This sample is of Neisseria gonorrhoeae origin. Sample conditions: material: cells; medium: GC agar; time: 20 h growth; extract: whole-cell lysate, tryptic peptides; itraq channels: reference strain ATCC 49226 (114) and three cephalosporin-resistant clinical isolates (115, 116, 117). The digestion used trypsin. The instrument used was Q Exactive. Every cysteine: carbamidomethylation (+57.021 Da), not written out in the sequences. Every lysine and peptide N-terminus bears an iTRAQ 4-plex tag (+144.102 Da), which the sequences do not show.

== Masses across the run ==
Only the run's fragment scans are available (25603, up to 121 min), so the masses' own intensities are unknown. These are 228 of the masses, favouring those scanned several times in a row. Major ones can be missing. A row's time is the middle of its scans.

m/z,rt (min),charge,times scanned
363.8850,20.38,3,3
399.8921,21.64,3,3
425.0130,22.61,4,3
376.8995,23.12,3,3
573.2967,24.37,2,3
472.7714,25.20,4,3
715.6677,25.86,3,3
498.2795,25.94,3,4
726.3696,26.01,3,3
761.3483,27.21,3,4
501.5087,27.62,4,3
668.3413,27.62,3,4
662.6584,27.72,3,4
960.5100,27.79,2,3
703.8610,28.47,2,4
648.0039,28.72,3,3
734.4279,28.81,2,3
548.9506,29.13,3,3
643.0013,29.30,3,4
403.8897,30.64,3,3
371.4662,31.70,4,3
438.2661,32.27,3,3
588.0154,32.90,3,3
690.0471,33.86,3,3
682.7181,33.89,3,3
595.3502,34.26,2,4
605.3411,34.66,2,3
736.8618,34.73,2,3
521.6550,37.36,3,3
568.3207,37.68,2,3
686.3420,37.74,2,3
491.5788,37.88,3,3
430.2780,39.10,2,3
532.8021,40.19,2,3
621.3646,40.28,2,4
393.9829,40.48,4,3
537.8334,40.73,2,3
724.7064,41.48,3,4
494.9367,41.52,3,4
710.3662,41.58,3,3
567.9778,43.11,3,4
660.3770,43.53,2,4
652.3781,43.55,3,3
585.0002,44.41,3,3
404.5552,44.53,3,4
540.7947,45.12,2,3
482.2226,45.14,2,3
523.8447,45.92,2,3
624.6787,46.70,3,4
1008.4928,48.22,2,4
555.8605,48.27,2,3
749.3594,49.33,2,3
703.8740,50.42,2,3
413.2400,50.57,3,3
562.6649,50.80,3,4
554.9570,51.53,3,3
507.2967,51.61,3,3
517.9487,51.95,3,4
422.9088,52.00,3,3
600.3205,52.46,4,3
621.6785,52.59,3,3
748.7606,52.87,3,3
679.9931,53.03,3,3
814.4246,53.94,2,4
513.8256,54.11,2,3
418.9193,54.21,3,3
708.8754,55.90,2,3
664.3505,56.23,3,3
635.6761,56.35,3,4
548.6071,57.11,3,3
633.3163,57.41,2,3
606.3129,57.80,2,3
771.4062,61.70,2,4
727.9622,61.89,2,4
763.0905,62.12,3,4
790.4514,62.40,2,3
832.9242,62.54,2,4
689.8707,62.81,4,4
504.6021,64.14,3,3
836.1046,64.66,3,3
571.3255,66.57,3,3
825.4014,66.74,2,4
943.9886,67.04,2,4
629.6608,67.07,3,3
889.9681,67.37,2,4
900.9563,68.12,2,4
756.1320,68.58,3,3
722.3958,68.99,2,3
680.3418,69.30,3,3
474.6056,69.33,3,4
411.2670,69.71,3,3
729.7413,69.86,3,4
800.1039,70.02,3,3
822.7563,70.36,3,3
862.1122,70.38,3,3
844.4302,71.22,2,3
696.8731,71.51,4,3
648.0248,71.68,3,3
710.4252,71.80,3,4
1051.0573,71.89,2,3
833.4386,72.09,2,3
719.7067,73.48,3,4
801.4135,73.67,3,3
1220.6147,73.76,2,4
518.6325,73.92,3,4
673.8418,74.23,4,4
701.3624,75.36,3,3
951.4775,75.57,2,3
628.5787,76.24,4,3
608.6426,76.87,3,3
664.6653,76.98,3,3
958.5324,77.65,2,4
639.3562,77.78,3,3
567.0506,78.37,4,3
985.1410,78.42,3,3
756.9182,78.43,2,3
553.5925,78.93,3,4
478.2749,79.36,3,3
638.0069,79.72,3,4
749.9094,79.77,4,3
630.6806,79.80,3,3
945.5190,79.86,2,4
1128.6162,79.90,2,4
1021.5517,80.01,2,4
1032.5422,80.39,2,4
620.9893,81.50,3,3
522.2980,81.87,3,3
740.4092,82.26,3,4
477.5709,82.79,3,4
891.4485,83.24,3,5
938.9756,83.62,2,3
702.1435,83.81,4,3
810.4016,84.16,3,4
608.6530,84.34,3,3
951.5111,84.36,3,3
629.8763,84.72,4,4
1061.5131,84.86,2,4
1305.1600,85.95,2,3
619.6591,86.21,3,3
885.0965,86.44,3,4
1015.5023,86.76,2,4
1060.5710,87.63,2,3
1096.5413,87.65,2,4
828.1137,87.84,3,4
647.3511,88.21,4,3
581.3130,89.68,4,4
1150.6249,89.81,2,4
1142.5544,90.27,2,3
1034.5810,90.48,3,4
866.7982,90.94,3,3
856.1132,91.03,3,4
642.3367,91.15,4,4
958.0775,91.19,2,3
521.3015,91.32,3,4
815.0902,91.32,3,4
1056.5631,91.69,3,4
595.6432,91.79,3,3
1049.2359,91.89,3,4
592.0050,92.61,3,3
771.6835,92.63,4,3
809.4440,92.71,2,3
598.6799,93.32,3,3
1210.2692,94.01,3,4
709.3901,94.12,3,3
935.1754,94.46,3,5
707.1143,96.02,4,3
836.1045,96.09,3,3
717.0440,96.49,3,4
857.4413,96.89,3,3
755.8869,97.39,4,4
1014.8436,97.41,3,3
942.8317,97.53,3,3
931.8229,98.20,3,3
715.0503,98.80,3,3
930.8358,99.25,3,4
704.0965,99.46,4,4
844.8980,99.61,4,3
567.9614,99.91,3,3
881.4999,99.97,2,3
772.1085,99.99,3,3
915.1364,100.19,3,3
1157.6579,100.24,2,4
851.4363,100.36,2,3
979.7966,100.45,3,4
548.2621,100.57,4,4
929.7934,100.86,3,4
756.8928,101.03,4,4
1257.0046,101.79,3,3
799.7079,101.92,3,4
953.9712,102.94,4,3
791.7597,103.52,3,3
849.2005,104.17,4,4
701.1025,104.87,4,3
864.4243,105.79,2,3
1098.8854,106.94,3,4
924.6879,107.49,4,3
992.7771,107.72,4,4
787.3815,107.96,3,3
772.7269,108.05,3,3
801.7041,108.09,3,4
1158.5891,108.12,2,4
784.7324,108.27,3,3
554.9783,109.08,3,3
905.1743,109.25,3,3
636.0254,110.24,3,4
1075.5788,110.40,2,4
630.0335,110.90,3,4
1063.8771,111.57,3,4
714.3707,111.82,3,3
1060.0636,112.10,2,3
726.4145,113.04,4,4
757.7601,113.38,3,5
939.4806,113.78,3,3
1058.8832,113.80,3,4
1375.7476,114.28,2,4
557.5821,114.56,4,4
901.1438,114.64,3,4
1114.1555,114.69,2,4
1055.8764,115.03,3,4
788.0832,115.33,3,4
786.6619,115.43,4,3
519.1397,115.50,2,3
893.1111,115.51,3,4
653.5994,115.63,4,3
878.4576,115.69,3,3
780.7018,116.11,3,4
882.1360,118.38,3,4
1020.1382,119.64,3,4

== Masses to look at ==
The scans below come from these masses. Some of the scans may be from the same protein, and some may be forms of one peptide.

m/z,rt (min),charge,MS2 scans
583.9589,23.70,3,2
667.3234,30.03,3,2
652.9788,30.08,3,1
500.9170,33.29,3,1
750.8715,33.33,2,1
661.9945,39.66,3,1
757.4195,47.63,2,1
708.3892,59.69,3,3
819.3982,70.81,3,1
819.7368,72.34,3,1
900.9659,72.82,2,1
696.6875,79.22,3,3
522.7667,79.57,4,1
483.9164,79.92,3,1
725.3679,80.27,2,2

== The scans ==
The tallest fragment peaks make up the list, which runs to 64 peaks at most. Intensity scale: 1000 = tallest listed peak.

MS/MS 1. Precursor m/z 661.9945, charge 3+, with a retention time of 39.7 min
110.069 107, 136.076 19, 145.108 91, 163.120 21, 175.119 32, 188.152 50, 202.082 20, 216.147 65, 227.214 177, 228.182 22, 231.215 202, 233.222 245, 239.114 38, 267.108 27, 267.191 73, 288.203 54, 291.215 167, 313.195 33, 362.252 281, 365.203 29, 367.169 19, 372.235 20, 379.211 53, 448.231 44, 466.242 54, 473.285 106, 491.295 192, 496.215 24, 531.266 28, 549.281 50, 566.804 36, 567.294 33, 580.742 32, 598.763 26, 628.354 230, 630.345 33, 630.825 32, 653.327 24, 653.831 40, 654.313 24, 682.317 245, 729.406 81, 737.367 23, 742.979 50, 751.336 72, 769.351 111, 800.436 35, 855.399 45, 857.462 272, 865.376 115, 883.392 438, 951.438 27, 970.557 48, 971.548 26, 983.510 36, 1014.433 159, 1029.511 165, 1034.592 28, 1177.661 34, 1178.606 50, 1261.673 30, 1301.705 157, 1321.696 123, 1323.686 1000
Match: AYSTDSNMLGATHEAK
Match probability: 0.99
Fragment annotation: 291.215 is y1; 362.252 is y2; 491.295 is y3; 628.354 is y4; 729.406 is y5; 365.203 is y5^2; 800.436 is y6; 857.462 is y7; 216.147 is b1; 379.211 is b2; 466.242 is b3; 567.294 is b4; 682.317 is b5; 769.351 is b6; 883.392 is b7; 1014.433 is b8; 473.285 is y3-H2O; 448.231 is b3-H2O; 549.281 is b4-H2O; 751.336 is b6-H2O; 865.376 is b7-H2O; 188.152 is a1; 855.399 is a7; 202.082 is int SN; 239.114 is int TH; 267.108 is int HE; 110.069 is imm. H; 136.076 is imm. Y; 145.108 is tag ion

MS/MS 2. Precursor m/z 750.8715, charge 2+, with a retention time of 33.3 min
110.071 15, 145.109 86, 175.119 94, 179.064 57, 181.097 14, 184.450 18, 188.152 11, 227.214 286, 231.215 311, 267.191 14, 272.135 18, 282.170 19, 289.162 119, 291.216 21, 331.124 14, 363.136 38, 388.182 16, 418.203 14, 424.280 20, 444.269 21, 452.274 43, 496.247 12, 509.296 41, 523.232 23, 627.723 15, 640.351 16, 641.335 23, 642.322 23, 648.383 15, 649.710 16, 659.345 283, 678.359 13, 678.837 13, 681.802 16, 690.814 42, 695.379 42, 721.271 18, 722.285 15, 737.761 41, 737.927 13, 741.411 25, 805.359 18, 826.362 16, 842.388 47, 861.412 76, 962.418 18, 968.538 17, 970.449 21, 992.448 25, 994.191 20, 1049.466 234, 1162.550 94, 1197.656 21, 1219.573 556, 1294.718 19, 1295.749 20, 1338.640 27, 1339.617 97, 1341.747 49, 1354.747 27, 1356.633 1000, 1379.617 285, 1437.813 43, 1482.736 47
Match: HGLGMSDQIENR
Match probability: 0.99
Fragment annotation: 175.119 is y1; 289.162 is y2; 418.203 is y3; 659.345 is y5; 861.412 is y7; 992.448 is y8; 1049.466 is y9; 1162.550 is y10; 1219.573 is y11; 282.170 is b1; 452.274 is b3; 509.296 is b4; 842.388 is b7; 970.449 is b8; 272.135 is y2-NH3; 641.335 is y5-H2O; 642.322 is y5-NH3; 424.280 is a3; 331.124 is int SDQ; 110.071 is imm. H; 145.109 is tag ion

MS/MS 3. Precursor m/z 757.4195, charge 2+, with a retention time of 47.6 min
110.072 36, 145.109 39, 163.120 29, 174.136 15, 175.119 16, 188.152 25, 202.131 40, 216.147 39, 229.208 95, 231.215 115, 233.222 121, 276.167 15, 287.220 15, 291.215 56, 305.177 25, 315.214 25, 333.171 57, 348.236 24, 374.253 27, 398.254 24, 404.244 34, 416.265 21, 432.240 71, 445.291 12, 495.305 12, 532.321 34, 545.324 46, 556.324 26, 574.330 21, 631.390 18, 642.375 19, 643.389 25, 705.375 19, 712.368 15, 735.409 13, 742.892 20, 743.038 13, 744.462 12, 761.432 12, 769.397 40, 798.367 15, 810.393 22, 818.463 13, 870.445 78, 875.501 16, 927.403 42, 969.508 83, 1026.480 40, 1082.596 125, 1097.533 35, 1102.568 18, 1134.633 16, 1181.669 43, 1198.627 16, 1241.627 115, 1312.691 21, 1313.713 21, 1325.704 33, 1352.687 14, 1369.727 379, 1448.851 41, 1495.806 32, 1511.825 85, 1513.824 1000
Match: AVTGTMLVSAM(+15.99)K isolated at M+1
Match probability: 0.60
Fragment annotation: 291.215 is y1; 1198.627 is y10; 216.147 is b1; 315.214 is b2; 416.265 is b3; 574.330 is b5; 705.375 is b6; 818.463 is b7; 374.253 is y2-CH4SO; 445.291 is y3-CH4SO; 532.321 is y4-CH4SO; 631.390 is y5-CH4SO; 1134.633 is y10-CH4SO; 398.254 is b3-H2O; 556.324 is b5-H2O; 188.152 is a1; 287.220 is a2; 145.109 is tag ion

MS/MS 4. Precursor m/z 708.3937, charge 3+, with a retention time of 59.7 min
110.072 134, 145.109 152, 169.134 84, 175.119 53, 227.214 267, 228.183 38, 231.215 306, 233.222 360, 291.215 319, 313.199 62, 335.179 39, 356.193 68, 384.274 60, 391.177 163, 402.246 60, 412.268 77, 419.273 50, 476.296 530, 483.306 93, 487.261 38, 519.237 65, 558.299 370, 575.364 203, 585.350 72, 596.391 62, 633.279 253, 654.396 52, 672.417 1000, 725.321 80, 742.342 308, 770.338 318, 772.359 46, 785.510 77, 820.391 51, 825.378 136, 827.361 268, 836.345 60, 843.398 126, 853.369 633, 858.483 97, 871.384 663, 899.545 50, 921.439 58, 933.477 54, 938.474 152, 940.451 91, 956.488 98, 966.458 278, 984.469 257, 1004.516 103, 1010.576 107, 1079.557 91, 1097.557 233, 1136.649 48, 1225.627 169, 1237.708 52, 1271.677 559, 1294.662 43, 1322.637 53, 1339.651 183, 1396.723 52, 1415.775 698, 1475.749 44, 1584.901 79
Match: MNQNHTILQNLPVGQK
Match probability: 0.90
Fragment annotation: 291.215 is y1; 419.273 is y2; 476.296 is y3; 575.364 is y4; 672.417 is y5; 899.545 is y7; 402.246 is y2-NH3; 1010.576 is y8-NH3; 858.483 is y14-H2O^2; 853.369 is b6-NH3; 966.458 is b7-NH3; 356.193 is int LQN; 110.072 is imm. H; 145.109 is tag ion

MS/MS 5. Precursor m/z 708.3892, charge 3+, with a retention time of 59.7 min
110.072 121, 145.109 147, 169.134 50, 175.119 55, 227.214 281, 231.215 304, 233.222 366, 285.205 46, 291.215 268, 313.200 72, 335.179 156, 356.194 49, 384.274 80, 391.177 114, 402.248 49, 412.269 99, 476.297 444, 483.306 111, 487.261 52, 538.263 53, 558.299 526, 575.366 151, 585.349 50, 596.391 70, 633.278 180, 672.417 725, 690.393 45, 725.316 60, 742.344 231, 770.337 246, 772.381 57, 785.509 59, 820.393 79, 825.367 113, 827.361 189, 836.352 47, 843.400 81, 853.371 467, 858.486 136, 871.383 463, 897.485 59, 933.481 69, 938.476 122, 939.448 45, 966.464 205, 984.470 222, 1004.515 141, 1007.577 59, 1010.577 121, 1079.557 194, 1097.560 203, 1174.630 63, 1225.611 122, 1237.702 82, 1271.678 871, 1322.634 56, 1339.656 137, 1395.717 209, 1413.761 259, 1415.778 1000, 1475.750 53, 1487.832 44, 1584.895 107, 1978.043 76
Same precursor as scan 4 and at about the same time. Recurring here: that scan's y1, y3, y4 and y5.
Match: MNQNHTILQNLPVGQK
Match probability: 0.90
Fragment annotation: 291.215 is y1; 476.297 is y3; 575.366 is y4; 672.417 is y5; 785.509 is y6; 402.248 is y2-NH3; 1010.577 is y8-NH3; 858.486 is y14-H2O^2; 853.371 is b6-NH3; 966.464 is b7-NH3; 1079.557 is b8-NH3; 356.194 is int LQN; 110.072 is imm. H; 145.109 is tag ion

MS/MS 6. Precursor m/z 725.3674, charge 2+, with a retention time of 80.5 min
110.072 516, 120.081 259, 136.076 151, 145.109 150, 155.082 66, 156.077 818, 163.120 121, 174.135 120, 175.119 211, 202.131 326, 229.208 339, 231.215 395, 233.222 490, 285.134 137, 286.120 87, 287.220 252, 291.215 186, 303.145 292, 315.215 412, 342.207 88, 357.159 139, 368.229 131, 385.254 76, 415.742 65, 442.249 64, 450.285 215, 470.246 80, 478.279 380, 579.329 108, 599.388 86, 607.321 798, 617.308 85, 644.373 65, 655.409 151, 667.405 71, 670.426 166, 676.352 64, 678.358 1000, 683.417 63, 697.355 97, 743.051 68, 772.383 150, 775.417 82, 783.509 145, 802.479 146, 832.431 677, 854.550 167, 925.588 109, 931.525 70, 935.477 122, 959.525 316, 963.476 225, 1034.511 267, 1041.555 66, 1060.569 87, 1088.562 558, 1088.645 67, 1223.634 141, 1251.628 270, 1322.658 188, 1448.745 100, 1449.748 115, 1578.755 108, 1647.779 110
Match: GIYEAPGMALFH
Match probability: 0.99
Fragment annotation: 156.077 is y1; 303.145 is y2; 772.383 is y7; 202.131 is b1; 315.215 is b2; 478.279 is b3; 607.321 is b4; 678.358 is b5; 775.417 is b6; 832.431 is b7; 963.476 is b8; 1034.511 is b9; 285.134 is y2-H2O; 174.135 is a1; 287.220 is a2; 450.285 is a3; 579.329 is a4; 935.477 is a8; 155.082 is int PG; 286.120 is int PGM; 357.159 is int APGM; 470.246 is int PGMAL; 617.308 is int PGMALF; 110.072 is imm. H; 120.081 is imm. F; 136.076 is imm. Y; 145.109 is tag ion

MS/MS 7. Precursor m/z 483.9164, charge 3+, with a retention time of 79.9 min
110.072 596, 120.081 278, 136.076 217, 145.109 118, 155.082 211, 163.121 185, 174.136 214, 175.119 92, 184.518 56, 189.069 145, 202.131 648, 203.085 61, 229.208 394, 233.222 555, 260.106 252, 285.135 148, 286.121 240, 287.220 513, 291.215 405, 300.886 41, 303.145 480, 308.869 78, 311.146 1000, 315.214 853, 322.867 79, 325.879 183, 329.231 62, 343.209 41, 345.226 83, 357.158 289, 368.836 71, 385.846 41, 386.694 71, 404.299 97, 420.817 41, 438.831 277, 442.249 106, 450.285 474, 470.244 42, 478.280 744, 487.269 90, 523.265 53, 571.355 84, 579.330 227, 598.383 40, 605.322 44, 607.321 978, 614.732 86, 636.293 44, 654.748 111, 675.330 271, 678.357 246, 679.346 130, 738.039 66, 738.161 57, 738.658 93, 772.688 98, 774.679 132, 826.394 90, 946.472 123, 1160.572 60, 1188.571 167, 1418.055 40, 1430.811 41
Same neutral mass as scan 6, at another charge. The peaks in common include scan 6's b1, b2, b3, b4, b5 and y2.
Match: GIYEAPGMALFH
Match probability: 0.99
Fragment annotation: 303.145 is y2; 487.269 is y4; 675.330 is y6; 386.694 is y7^2; 202.131 is b1; 315.214 is b2; 478.280 is b3; 607.321 is b4; 678.357 is b5; 285.135 is y2-H2O; 174.136 is a1; 287.220 is a2; 450.285 is a3; 579.330 is a4; 155.082 is int PG; 189.069 is int GM; 203.085 is int MA; 260.106 is int GMA; 286.121 is int PGM; 357.158 is int APGM; 470.244 is int PGMAL; 110.072 is imm. H; 120.081 is imm. F; 136.076 is imm. Y; 145.109 is tag ion

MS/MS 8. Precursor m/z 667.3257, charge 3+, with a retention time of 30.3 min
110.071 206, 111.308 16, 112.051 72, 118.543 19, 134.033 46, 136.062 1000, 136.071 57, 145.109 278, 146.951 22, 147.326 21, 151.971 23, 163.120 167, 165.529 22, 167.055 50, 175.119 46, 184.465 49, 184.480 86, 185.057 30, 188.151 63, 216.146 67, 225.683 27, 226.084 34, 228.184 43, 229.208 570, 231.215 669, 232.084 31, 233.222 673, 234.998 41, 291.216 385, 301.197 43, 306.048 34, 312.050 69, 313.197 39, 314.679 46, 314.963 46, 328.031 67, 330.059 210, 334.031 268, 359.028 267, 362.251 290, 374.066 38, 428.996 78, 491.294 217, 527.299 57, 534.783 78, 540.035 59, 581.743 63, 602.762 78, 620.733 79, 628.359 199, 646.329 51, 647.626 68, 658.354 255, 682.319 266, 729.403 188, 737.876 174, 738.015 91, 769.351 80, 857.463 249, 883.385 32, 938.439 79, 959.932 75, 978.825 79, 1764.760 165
Against scan 1, the neutral mass is about 15.99 Da heavier. The peaks in common include that scan's b6, b7, y1, y2, y3, y4, y5 and y7.
Match: AYSTDSNM(+15.99)LGATHEAK
Match probability: 0.99
Fragment annotation: 291.216 is y1; 362.251 is y2; 491.294 is y3; 628.359 is y4; 314.679 is y4^2; 729.403 is y5; 857.463 is y7; 216.146 is b1; 682.319 is b5; 769.351 is b6; 883.385 is b7; 188.151 is a1; 110.071 is imm. H; 145.109 is tag ion

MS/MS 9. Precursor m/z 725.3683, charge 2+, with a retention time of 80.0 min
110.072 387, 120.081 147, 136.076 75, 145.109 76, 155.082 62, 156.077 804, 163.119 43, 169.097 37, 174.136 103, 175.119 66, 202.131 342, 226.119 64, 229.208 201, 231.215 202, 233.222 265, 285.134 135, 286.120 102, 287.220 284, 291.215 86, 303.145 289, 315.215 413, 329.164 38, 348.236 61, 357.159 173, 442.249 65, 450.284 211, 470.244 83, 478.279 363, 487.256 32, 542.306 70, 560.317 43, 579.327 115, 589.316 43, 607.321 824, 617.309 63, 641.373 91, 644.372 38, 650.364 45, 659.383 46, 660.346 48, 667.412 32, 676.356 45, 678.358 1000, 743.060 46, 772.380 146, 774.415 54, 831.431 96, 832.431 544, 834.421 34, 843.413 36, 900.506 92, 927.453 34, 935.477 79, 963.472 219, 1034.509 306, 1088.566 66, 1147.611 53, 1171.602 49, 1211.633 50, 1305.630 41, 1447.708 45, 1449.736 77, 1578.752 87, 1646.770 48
The same precursor as scan 6. Shared peaks include scan 6's b4, b5, b7, b8, b9, y1, y2 and y7.
Match: GIYEAPGMALFH
Match probability: 0.99
Fragment annotation: 156.077 is y1; 303.145 is y2; 772.380 is y7; 843.413 is y8; 202.131 is b1; 315.215 is b2; 478.279 is b3; 607.321 is b4; 678.358 is b5; 832.431 is b7; 963.472 is b8; 1034.509 is b9; 285.134 is y2-H2O; 660.346 is b5-H2O; 174.136 is a1; 287.220 is a2; 450.284 is a3; 579.327 is a4; 650.364 is a5; 935.477 is a8; 1449.736 is parent; 155.082 is int PG; 169.097 is int AP; 226.119 is int APG; 286.120 is int PGM; 357.159 is int APGM; 470.244 is int PGMAL; 617.309 is int PGMALF; 110.072 is imm. H; 120.081 is imm. F; 136.076 is imm. Y; 145.109 is tag ion

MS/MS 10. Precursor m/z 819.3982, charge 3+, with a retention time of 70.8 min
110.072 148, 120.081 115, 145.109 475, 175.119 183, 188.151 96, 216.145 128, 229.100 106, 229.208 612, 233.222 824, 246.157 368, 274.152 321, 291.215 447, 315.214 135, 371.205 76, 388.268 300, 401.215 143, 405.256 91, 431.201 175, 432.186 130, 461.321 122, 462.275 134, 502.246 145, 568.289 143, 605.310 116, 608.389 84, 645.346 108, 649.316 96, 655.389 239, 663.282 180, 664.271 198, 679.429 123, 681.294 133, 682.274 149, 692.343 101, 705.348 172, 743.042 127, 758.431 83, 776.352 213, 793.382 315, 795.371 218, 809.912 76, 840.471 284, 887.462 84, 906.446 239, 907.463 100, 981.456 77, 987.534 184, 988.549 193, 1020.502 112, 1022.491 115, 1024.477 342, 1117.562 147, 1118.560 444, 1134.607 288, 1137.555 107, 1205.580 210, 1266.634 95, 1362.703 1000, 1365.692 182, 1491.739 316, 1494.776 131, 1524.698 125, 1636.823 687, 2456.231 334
Match: GNDYSILN(+0.98)TESPNLTYQPER
Match probability: 0.85
Fragment annotation: 175.119 is y1; 401.215 is y3; 793.382 is y6; 1020.502 is y8; 1117.562 is y9; 431.201 is b3; 681.294 is b5; 907.463 is b7; 1022.491 is b8; 776.352 is y6-NH3; 502.246 is y8-NH3^2; 663.282 is b5-H2O; 664.271 is b5-NH3; 145.109 is tag ion

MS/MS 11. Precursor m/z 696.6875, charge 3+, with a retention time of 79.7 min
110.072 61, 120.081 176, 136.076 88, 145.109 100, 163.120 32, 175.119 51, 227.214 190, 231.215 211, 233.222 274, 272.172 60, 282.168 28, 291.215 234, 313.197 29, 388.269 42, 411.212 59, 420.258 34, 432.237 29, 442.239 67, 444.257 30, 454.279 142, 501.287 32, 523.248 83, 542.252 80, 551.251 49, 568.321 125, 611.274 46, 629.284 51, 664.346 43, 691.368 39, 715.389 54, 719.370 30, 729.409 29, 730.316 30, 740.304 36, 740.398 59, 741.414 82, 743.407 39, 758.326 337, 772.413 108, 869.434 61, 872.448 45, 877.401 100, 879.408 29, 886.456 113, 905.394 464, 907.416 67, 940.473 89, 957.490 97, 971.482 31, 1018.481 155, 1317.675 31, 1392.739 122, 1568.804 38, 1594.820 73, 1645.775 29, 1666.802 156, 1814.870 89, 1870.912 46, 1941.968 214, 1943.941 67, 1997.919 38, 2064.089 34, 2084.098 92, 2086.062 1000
Match: HEMSEFLIANGFNYK
Match probability: 0.99
Fragment annotation: 291.215 is y1; 454.279 is y2; 568.321 is y3; 715.389 is y4; 772.413 is y5; 886.456 is y6; 957.490 is y7; 282.168 is b1; 411.212 is b2; 542.252 is b3; 629.284 is b4; 758.326 is b5; 905.394 is b6; 1018.481 is b7; 869.434 is y6-NH3; 940.473 is y7-NH3; 611.274 is b4-H2O; 877.401 is a6; 110.072 is imm. H; 120.081 is imm. F; 136.076 is imm. Y; 145.109 is tag ion

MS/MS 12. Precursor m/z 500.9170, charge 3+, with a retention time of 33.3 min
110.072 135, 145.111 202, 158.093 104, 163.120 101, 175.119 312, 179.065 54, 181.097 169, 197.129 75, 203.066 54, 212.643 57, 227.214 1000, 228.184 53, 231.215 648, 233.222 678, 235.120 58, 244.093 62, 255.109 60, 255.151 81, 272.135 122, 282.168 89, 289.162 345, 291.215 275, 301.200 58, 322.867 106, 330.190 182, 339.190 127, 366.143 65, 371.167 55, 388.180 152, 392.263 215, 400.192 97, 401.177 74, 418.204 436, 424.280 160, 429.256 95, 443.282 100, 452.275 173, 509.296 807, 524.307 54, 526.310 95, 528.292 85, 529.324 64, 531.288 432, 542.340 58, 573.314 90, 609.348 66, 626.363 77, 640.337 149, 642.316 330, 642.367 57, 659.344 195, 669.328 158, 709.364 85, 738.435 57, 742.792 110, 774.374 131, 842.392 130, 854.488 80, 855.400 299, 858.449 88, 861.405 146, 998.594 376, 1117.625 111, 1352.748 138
The same neutral mass as scan 2, in a different charge state and at about the same time. Recurring here: scan 2's b3, b4, b7, y1, y2, y3, y5 and y7.
Match: HGLGMSDQIENR
Match probability: 0.99
Fragment annotation: 175.119 is y1; 289.162 is y2; 418.204 is y3; 531.288 is y4; 659.344 is y5; 774.374 is y6; 861.405 is y7; 282.168 is b1; 339.190 is b2; 452.275 is b3; 509.296 is b4; 255.151 is b4^2; 640.337 is b5; 842.392 is b7; 158.093 is y1-NH3; 272.135 is y2-NH3; 400.192 is y3-H2O; 401.177 is y3-NH3; 642.316 is y5-NH3; 709.364 is b6-H2O; 424.280 is a3; 203.066 is int SD; 244.093 is int DQ; 110.072 is imm. H; 145.111 is tag ion

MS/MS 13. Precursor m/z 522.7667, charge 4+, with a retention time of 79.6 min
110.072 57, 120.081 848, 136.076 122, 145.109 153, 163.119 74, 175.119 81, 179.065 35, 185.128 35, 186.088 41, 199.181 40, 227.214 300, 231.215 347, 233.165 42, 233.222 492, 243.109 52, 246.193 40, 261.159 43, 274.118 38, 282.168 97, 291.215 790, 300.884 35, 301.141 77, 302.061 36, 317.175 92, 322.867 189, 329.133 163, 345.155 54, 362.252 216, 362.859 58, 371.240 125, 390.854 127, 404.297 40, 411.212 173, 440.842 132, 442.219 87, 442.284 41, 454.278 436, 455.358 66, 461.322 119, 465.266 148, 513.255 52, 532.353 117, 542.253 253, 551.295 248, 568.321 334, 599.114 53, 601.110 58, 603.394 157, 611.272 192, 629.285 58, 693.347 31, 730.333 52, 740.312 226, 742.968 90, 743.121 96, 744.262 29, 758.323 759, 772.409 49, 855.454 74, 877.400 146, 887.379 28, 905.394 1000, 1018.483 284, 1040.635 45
Same neutral mass as scan 11, in a different charge state and at about the same time. Shared peaks include that scan's b4, b5, b6, b7, y1, y2, y3 and y5.
Match: HEMSEFLIANGFNYK
Match probability: 0.99
Fragment annotation: 291.215 is y1; 454.278 is y2; 568.321 is y3; 772.409 is y5; 282.168 is b1; 411.212 is b2; 542.253 is b3; 629.285 is b4; 758.323 is b5; 905.394 is b6; 1018.483 is b7; 551.295 is y3-NH3; 611.272 is b4-H2O; 740.312 is b5-H2O; 887.379 is b6-H2O; 730.333 is a5; 877.400 is a6; 185.128 is int IA; 186.088 is int AN; 233.165 is int FL-CO; 243.109 is int ANG; 261.159 is int FL; 110.072 is imm. H; 120.081 is imm. F; 136.076 is imm. Y; 145.109 is tag ion

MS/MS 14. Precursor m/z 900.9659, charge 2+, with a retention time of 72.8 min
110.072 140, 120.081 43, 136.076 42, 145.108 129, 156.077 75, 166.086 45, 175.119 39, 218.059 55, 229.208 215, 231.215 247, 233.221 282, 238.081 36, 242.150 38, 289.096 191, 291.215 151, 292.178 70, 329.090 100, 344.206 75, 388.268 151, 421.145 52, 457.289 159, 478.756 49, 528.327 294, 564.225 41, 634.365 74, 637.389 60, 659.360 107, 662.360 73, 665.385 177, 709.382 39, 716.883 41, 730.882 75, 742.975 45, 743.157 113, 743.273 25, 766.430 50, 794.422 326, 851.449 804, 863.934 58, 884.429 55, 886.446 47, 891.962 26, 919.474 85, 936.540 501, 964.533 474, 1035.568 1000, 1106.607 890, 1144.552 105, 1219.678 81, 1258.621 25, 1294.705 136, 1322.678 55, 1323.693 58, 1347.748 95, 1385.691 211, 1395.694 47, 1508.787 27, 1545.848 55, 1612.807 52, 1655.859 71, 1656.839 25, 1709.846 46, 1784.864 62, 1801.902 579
Match: AQLAHEGIAAIQCGAF
Match probability: 0.99
Fragment annotation: 166.086 is y1; 344.206 is b2; 457.289 is b3; 528.327 is b4; 665.385 is b5; 794.422 is b6; 851.449 is b7; 964.533 is b8; 1035.568 is b9; 1106.607 is b10; 1347.748 is b12; 637.389 is a5; 766.430 is a6; 936.540 is a8; 891.962 is parent-H2O^2; 218.059 is int CG; 242.150 is int QL; 289.096 is int QC; 110.072 is imm. H; 120.081 is imm. F; 145.108 is tag ion

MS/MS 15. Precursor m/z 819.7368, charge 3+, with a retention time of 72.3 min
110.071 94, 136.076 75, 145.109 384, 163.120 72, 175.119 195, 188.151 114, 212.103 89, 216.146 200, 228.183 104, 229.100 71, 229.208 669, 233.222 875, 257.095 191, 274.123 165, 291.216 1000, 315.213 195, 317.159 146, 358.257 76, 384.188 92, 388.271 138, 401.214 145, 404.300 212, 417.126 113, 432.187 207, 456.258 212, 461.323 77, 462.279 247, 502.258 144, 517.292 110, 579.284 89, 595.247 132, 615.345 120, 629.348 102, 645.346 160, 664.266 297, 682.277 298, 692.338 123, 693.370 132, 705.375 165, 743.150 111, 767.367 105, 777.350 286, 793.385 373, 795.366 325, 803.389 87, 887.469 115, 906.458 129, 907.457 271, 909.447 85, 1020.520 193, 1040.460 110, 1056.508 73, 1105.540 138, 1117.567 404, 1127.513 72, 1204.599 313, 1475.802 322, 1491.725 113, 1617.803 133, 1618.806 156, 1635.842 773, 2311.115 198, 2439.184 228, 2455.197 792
Match: GN(+0.98)DYSILNTESPNLTYQPER isolated at M+1
Match probability: 0.90
Fragment annotation: 175.119 is y1; 401.214 is y3; 692.338 is y5; 793.385 is y6; 1020.520 is y8; 1117.567 is y9; 1204.599 is y10; 317.159 is b2; 432.187 is b3; 595.247 is b4; 682.277 is b5; 795.366 is b6; 384.188 is y3-NH3; 664.266 is b5-H2O; 777.350 is b6-H2O; 1105.540 is b9-H2O; 767.367 is a6; 136.076 is imm. Y; 145.109 is tag ion

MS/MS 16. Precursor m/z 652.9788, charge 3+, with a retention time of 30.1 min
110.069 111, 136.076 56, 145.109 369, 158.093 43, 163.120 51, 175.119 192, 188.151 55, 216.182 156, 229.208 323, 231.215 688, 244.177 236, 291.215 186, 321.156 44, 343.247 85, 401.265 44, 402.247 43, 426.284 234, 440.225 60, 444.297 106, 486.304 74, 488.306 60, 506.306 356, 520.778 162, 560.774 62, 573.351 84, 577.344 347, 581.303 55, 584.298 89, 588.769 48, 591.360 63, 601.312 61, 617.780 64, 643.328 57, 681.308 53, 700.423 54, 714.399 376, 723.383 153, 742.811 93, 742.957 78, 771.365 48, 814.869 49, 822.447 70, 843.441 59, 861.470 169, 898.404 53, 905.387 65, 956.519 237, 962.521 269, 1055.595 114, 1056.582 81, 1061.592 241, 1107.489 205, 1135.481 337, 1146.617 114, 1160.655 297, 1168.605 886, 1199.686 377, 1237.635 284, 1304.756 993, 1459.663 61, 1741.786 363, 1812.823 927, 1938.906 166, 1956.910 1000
Match: none found
Seems to contain ions of: VVTFHASQK (2+), giving 291.215 is y1; 343.247 is b2; 444.297 is b3; 506.306 is y3; 577.344 is y4; 591.360 is b4; 714.399 is y5; 861.470 is y6; 962.521 is y7; 1061.592 is y8

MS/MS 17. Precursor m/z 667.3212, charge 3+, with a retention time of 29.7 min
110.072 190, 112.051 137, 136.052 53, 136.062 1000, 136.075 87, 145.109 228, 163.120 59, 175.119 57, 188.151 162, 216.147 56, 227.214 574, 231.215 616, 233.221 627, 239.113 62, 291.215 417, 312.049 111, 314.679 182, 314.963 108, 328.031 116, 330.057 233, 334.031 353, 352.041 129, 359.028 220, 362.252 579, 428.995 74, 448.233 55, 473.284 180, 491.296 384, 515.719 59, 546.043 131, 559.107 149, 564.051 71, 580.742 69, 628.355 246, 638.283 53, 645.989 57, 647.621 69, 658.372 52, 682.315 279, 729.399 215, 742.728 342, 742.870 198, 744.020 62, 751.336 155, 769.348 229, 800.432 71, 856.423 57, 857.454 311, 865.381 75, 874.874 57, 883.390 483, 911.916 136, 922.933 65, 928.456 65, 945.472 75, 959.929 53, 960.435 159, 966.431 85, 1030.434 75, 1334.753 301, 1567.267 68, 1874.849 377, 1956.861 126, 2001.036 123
The same precursor as scan 8. Recurring here: that scan's b7, y1, y2, y3, y4, y4^2, y5 and y7.
Match: AYSTDSNM(+15.99)LGATHEAK
Match probability: 0.90
Fragment annotation: 291.215 is y1; 362.252 is y2; 491.296 is y3; 628.355 is y4; 314.679 is y4^2; 729.399 is y5; 800.432 is y6; 857.454 is y7; 216.147 is b1; 682.315 is b5; 769.348 is b6; 883.390 is b7; 1030.434 is b8; 473.284 is y3-H2O; 448.233 is b3-H2O; 751.336 is b6-H2O; 865.381 is b7-H2O; 966.431 is b8-CH4SO; 188.151 is a1; 645.989 is parent-CH4SO^3; 110.072 is imm. H; 136.075 is imm. Y; 145.109 is tag ion

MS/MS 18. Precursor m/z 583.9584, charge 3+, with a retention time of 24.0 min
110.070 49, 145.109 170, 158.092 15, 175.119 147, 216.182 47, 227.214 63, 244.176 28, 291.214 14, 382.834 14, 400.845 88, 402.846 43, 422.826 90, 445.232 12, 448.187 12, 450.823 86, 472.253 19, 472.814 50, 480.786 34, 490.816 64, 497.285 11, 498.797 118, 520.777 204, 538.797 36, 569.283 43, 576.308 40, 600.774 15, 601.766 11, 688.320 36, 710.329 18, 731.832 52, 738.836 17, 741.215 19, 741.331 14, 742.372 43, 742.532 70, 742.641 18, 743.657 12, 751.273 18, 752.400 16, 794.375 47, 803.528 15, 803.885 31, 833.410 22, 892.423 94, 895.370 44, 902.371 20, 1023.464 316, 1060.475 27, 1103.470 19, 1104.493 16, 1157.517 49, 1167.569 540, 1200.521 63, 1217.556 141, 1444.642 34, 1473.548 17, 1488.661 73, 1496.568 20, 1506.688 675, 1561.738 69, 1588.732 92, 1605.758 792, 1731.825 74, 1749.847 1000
Match: none found

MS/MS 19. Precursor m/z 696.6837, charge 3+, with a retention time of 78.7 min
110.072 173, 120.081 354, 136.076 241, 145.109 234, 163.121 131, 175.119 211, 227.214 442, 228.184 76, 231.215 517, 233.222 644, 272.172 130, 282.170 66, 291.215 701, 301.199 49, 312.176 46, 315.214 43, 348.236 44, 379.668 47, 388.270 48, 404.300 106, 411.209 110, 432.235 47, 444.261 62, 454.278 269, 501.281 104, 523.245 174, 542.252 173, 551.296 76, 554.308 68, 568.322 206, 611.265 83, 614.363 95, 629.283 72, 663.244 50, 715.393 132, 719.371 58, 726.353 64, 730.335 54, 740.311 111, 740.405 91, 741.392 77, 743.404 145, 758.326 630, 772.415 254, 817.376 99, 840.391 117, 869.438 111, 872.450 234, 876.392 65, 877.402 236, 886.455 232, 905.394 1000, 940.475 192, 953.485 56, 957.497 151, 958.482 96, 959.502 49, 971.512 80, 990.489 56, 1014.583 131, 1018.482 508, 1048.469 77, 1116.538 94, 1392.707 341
The same neutral mass as scan 13, in a different charge state. The peaks in common include scan 13's b4, b5, b6, b7, y1, y2, y3 and y5.
Match: HEMSEFLIANGFNYK
Match probability: 0.99
Fragment annotation: 291.215 is y1; 454.278 is y2; 568.322 is y3; 715.393 is y4; 772.415 is y5; 886.455 is y6; 957.497 is y7; 282.170 is b1; 411.209 is b2; 542.252 is b3; 629.283 is b4; 758.326 is b5; 379.668 is b5^2; 905.394 is b6; 1018.482 is b7; 551.296 is y3-NH3; 869.438 is y6-NH3; 940.475 is y7-NH3; 740.311 is b5-H2O; 730.335 is a5; 877.402 is a6; 990.489 is a7; 110.072 is imm. H; 120.081 is imm. F; 136.076 is imm. Y; 145.109 is tag ion

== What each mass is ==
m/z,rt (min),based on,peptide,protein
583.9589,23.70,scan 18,unlabelled,-
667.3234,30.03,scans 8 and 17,AYSTDSNM(+15.99)LGATHEAK,argG
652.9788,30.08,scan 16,unlabelled,-
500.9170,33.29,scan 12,HGLGMSDQIENR,argG
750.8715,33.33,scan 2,HGLGMSDQIENR,argG
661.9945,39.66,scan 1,AYSTDSNMLGATHEAK,argG
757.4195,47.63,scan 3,AVTGTMLVSAM(+15.99)K isolated at M+1 (uncertain),"argG, if the peptide is right"
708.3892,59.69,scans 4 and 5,MNQNHTILQNLPVGQK,argG
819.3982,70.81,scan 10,GNDYSILN(+0.98)TESPNLTYQPER,argG
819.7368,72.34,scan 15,GN(+0.98)DYSILNTESPNLTYQPER isolated at M+1,argG
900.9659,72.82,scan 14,AQLAHEGIAAIQCGAF,argG
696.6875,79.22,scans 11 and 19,HEMSEFLIANGFNYK,argG
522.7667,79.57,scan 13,HEMSEFLIANGFNYK,argG
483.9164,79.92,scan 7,GIYEAPGMALFH,argG
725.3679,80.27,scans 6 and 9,GIYEAPGMALFH,argG

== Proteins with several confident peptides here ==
- Scans 1, 2, 4, 5, 6, 7, 8, 9, 10, 11, 12, 13, 14, 15, 17 and 19: 7 peptides of Argininosuccinate synthase (argG, Q5F5G5). These scans cover residues 1-16, 78-93, 173-187, 193-208, 274-285, 293-304 and 370-389 of its 447 residues. Scan 3 may belong here too.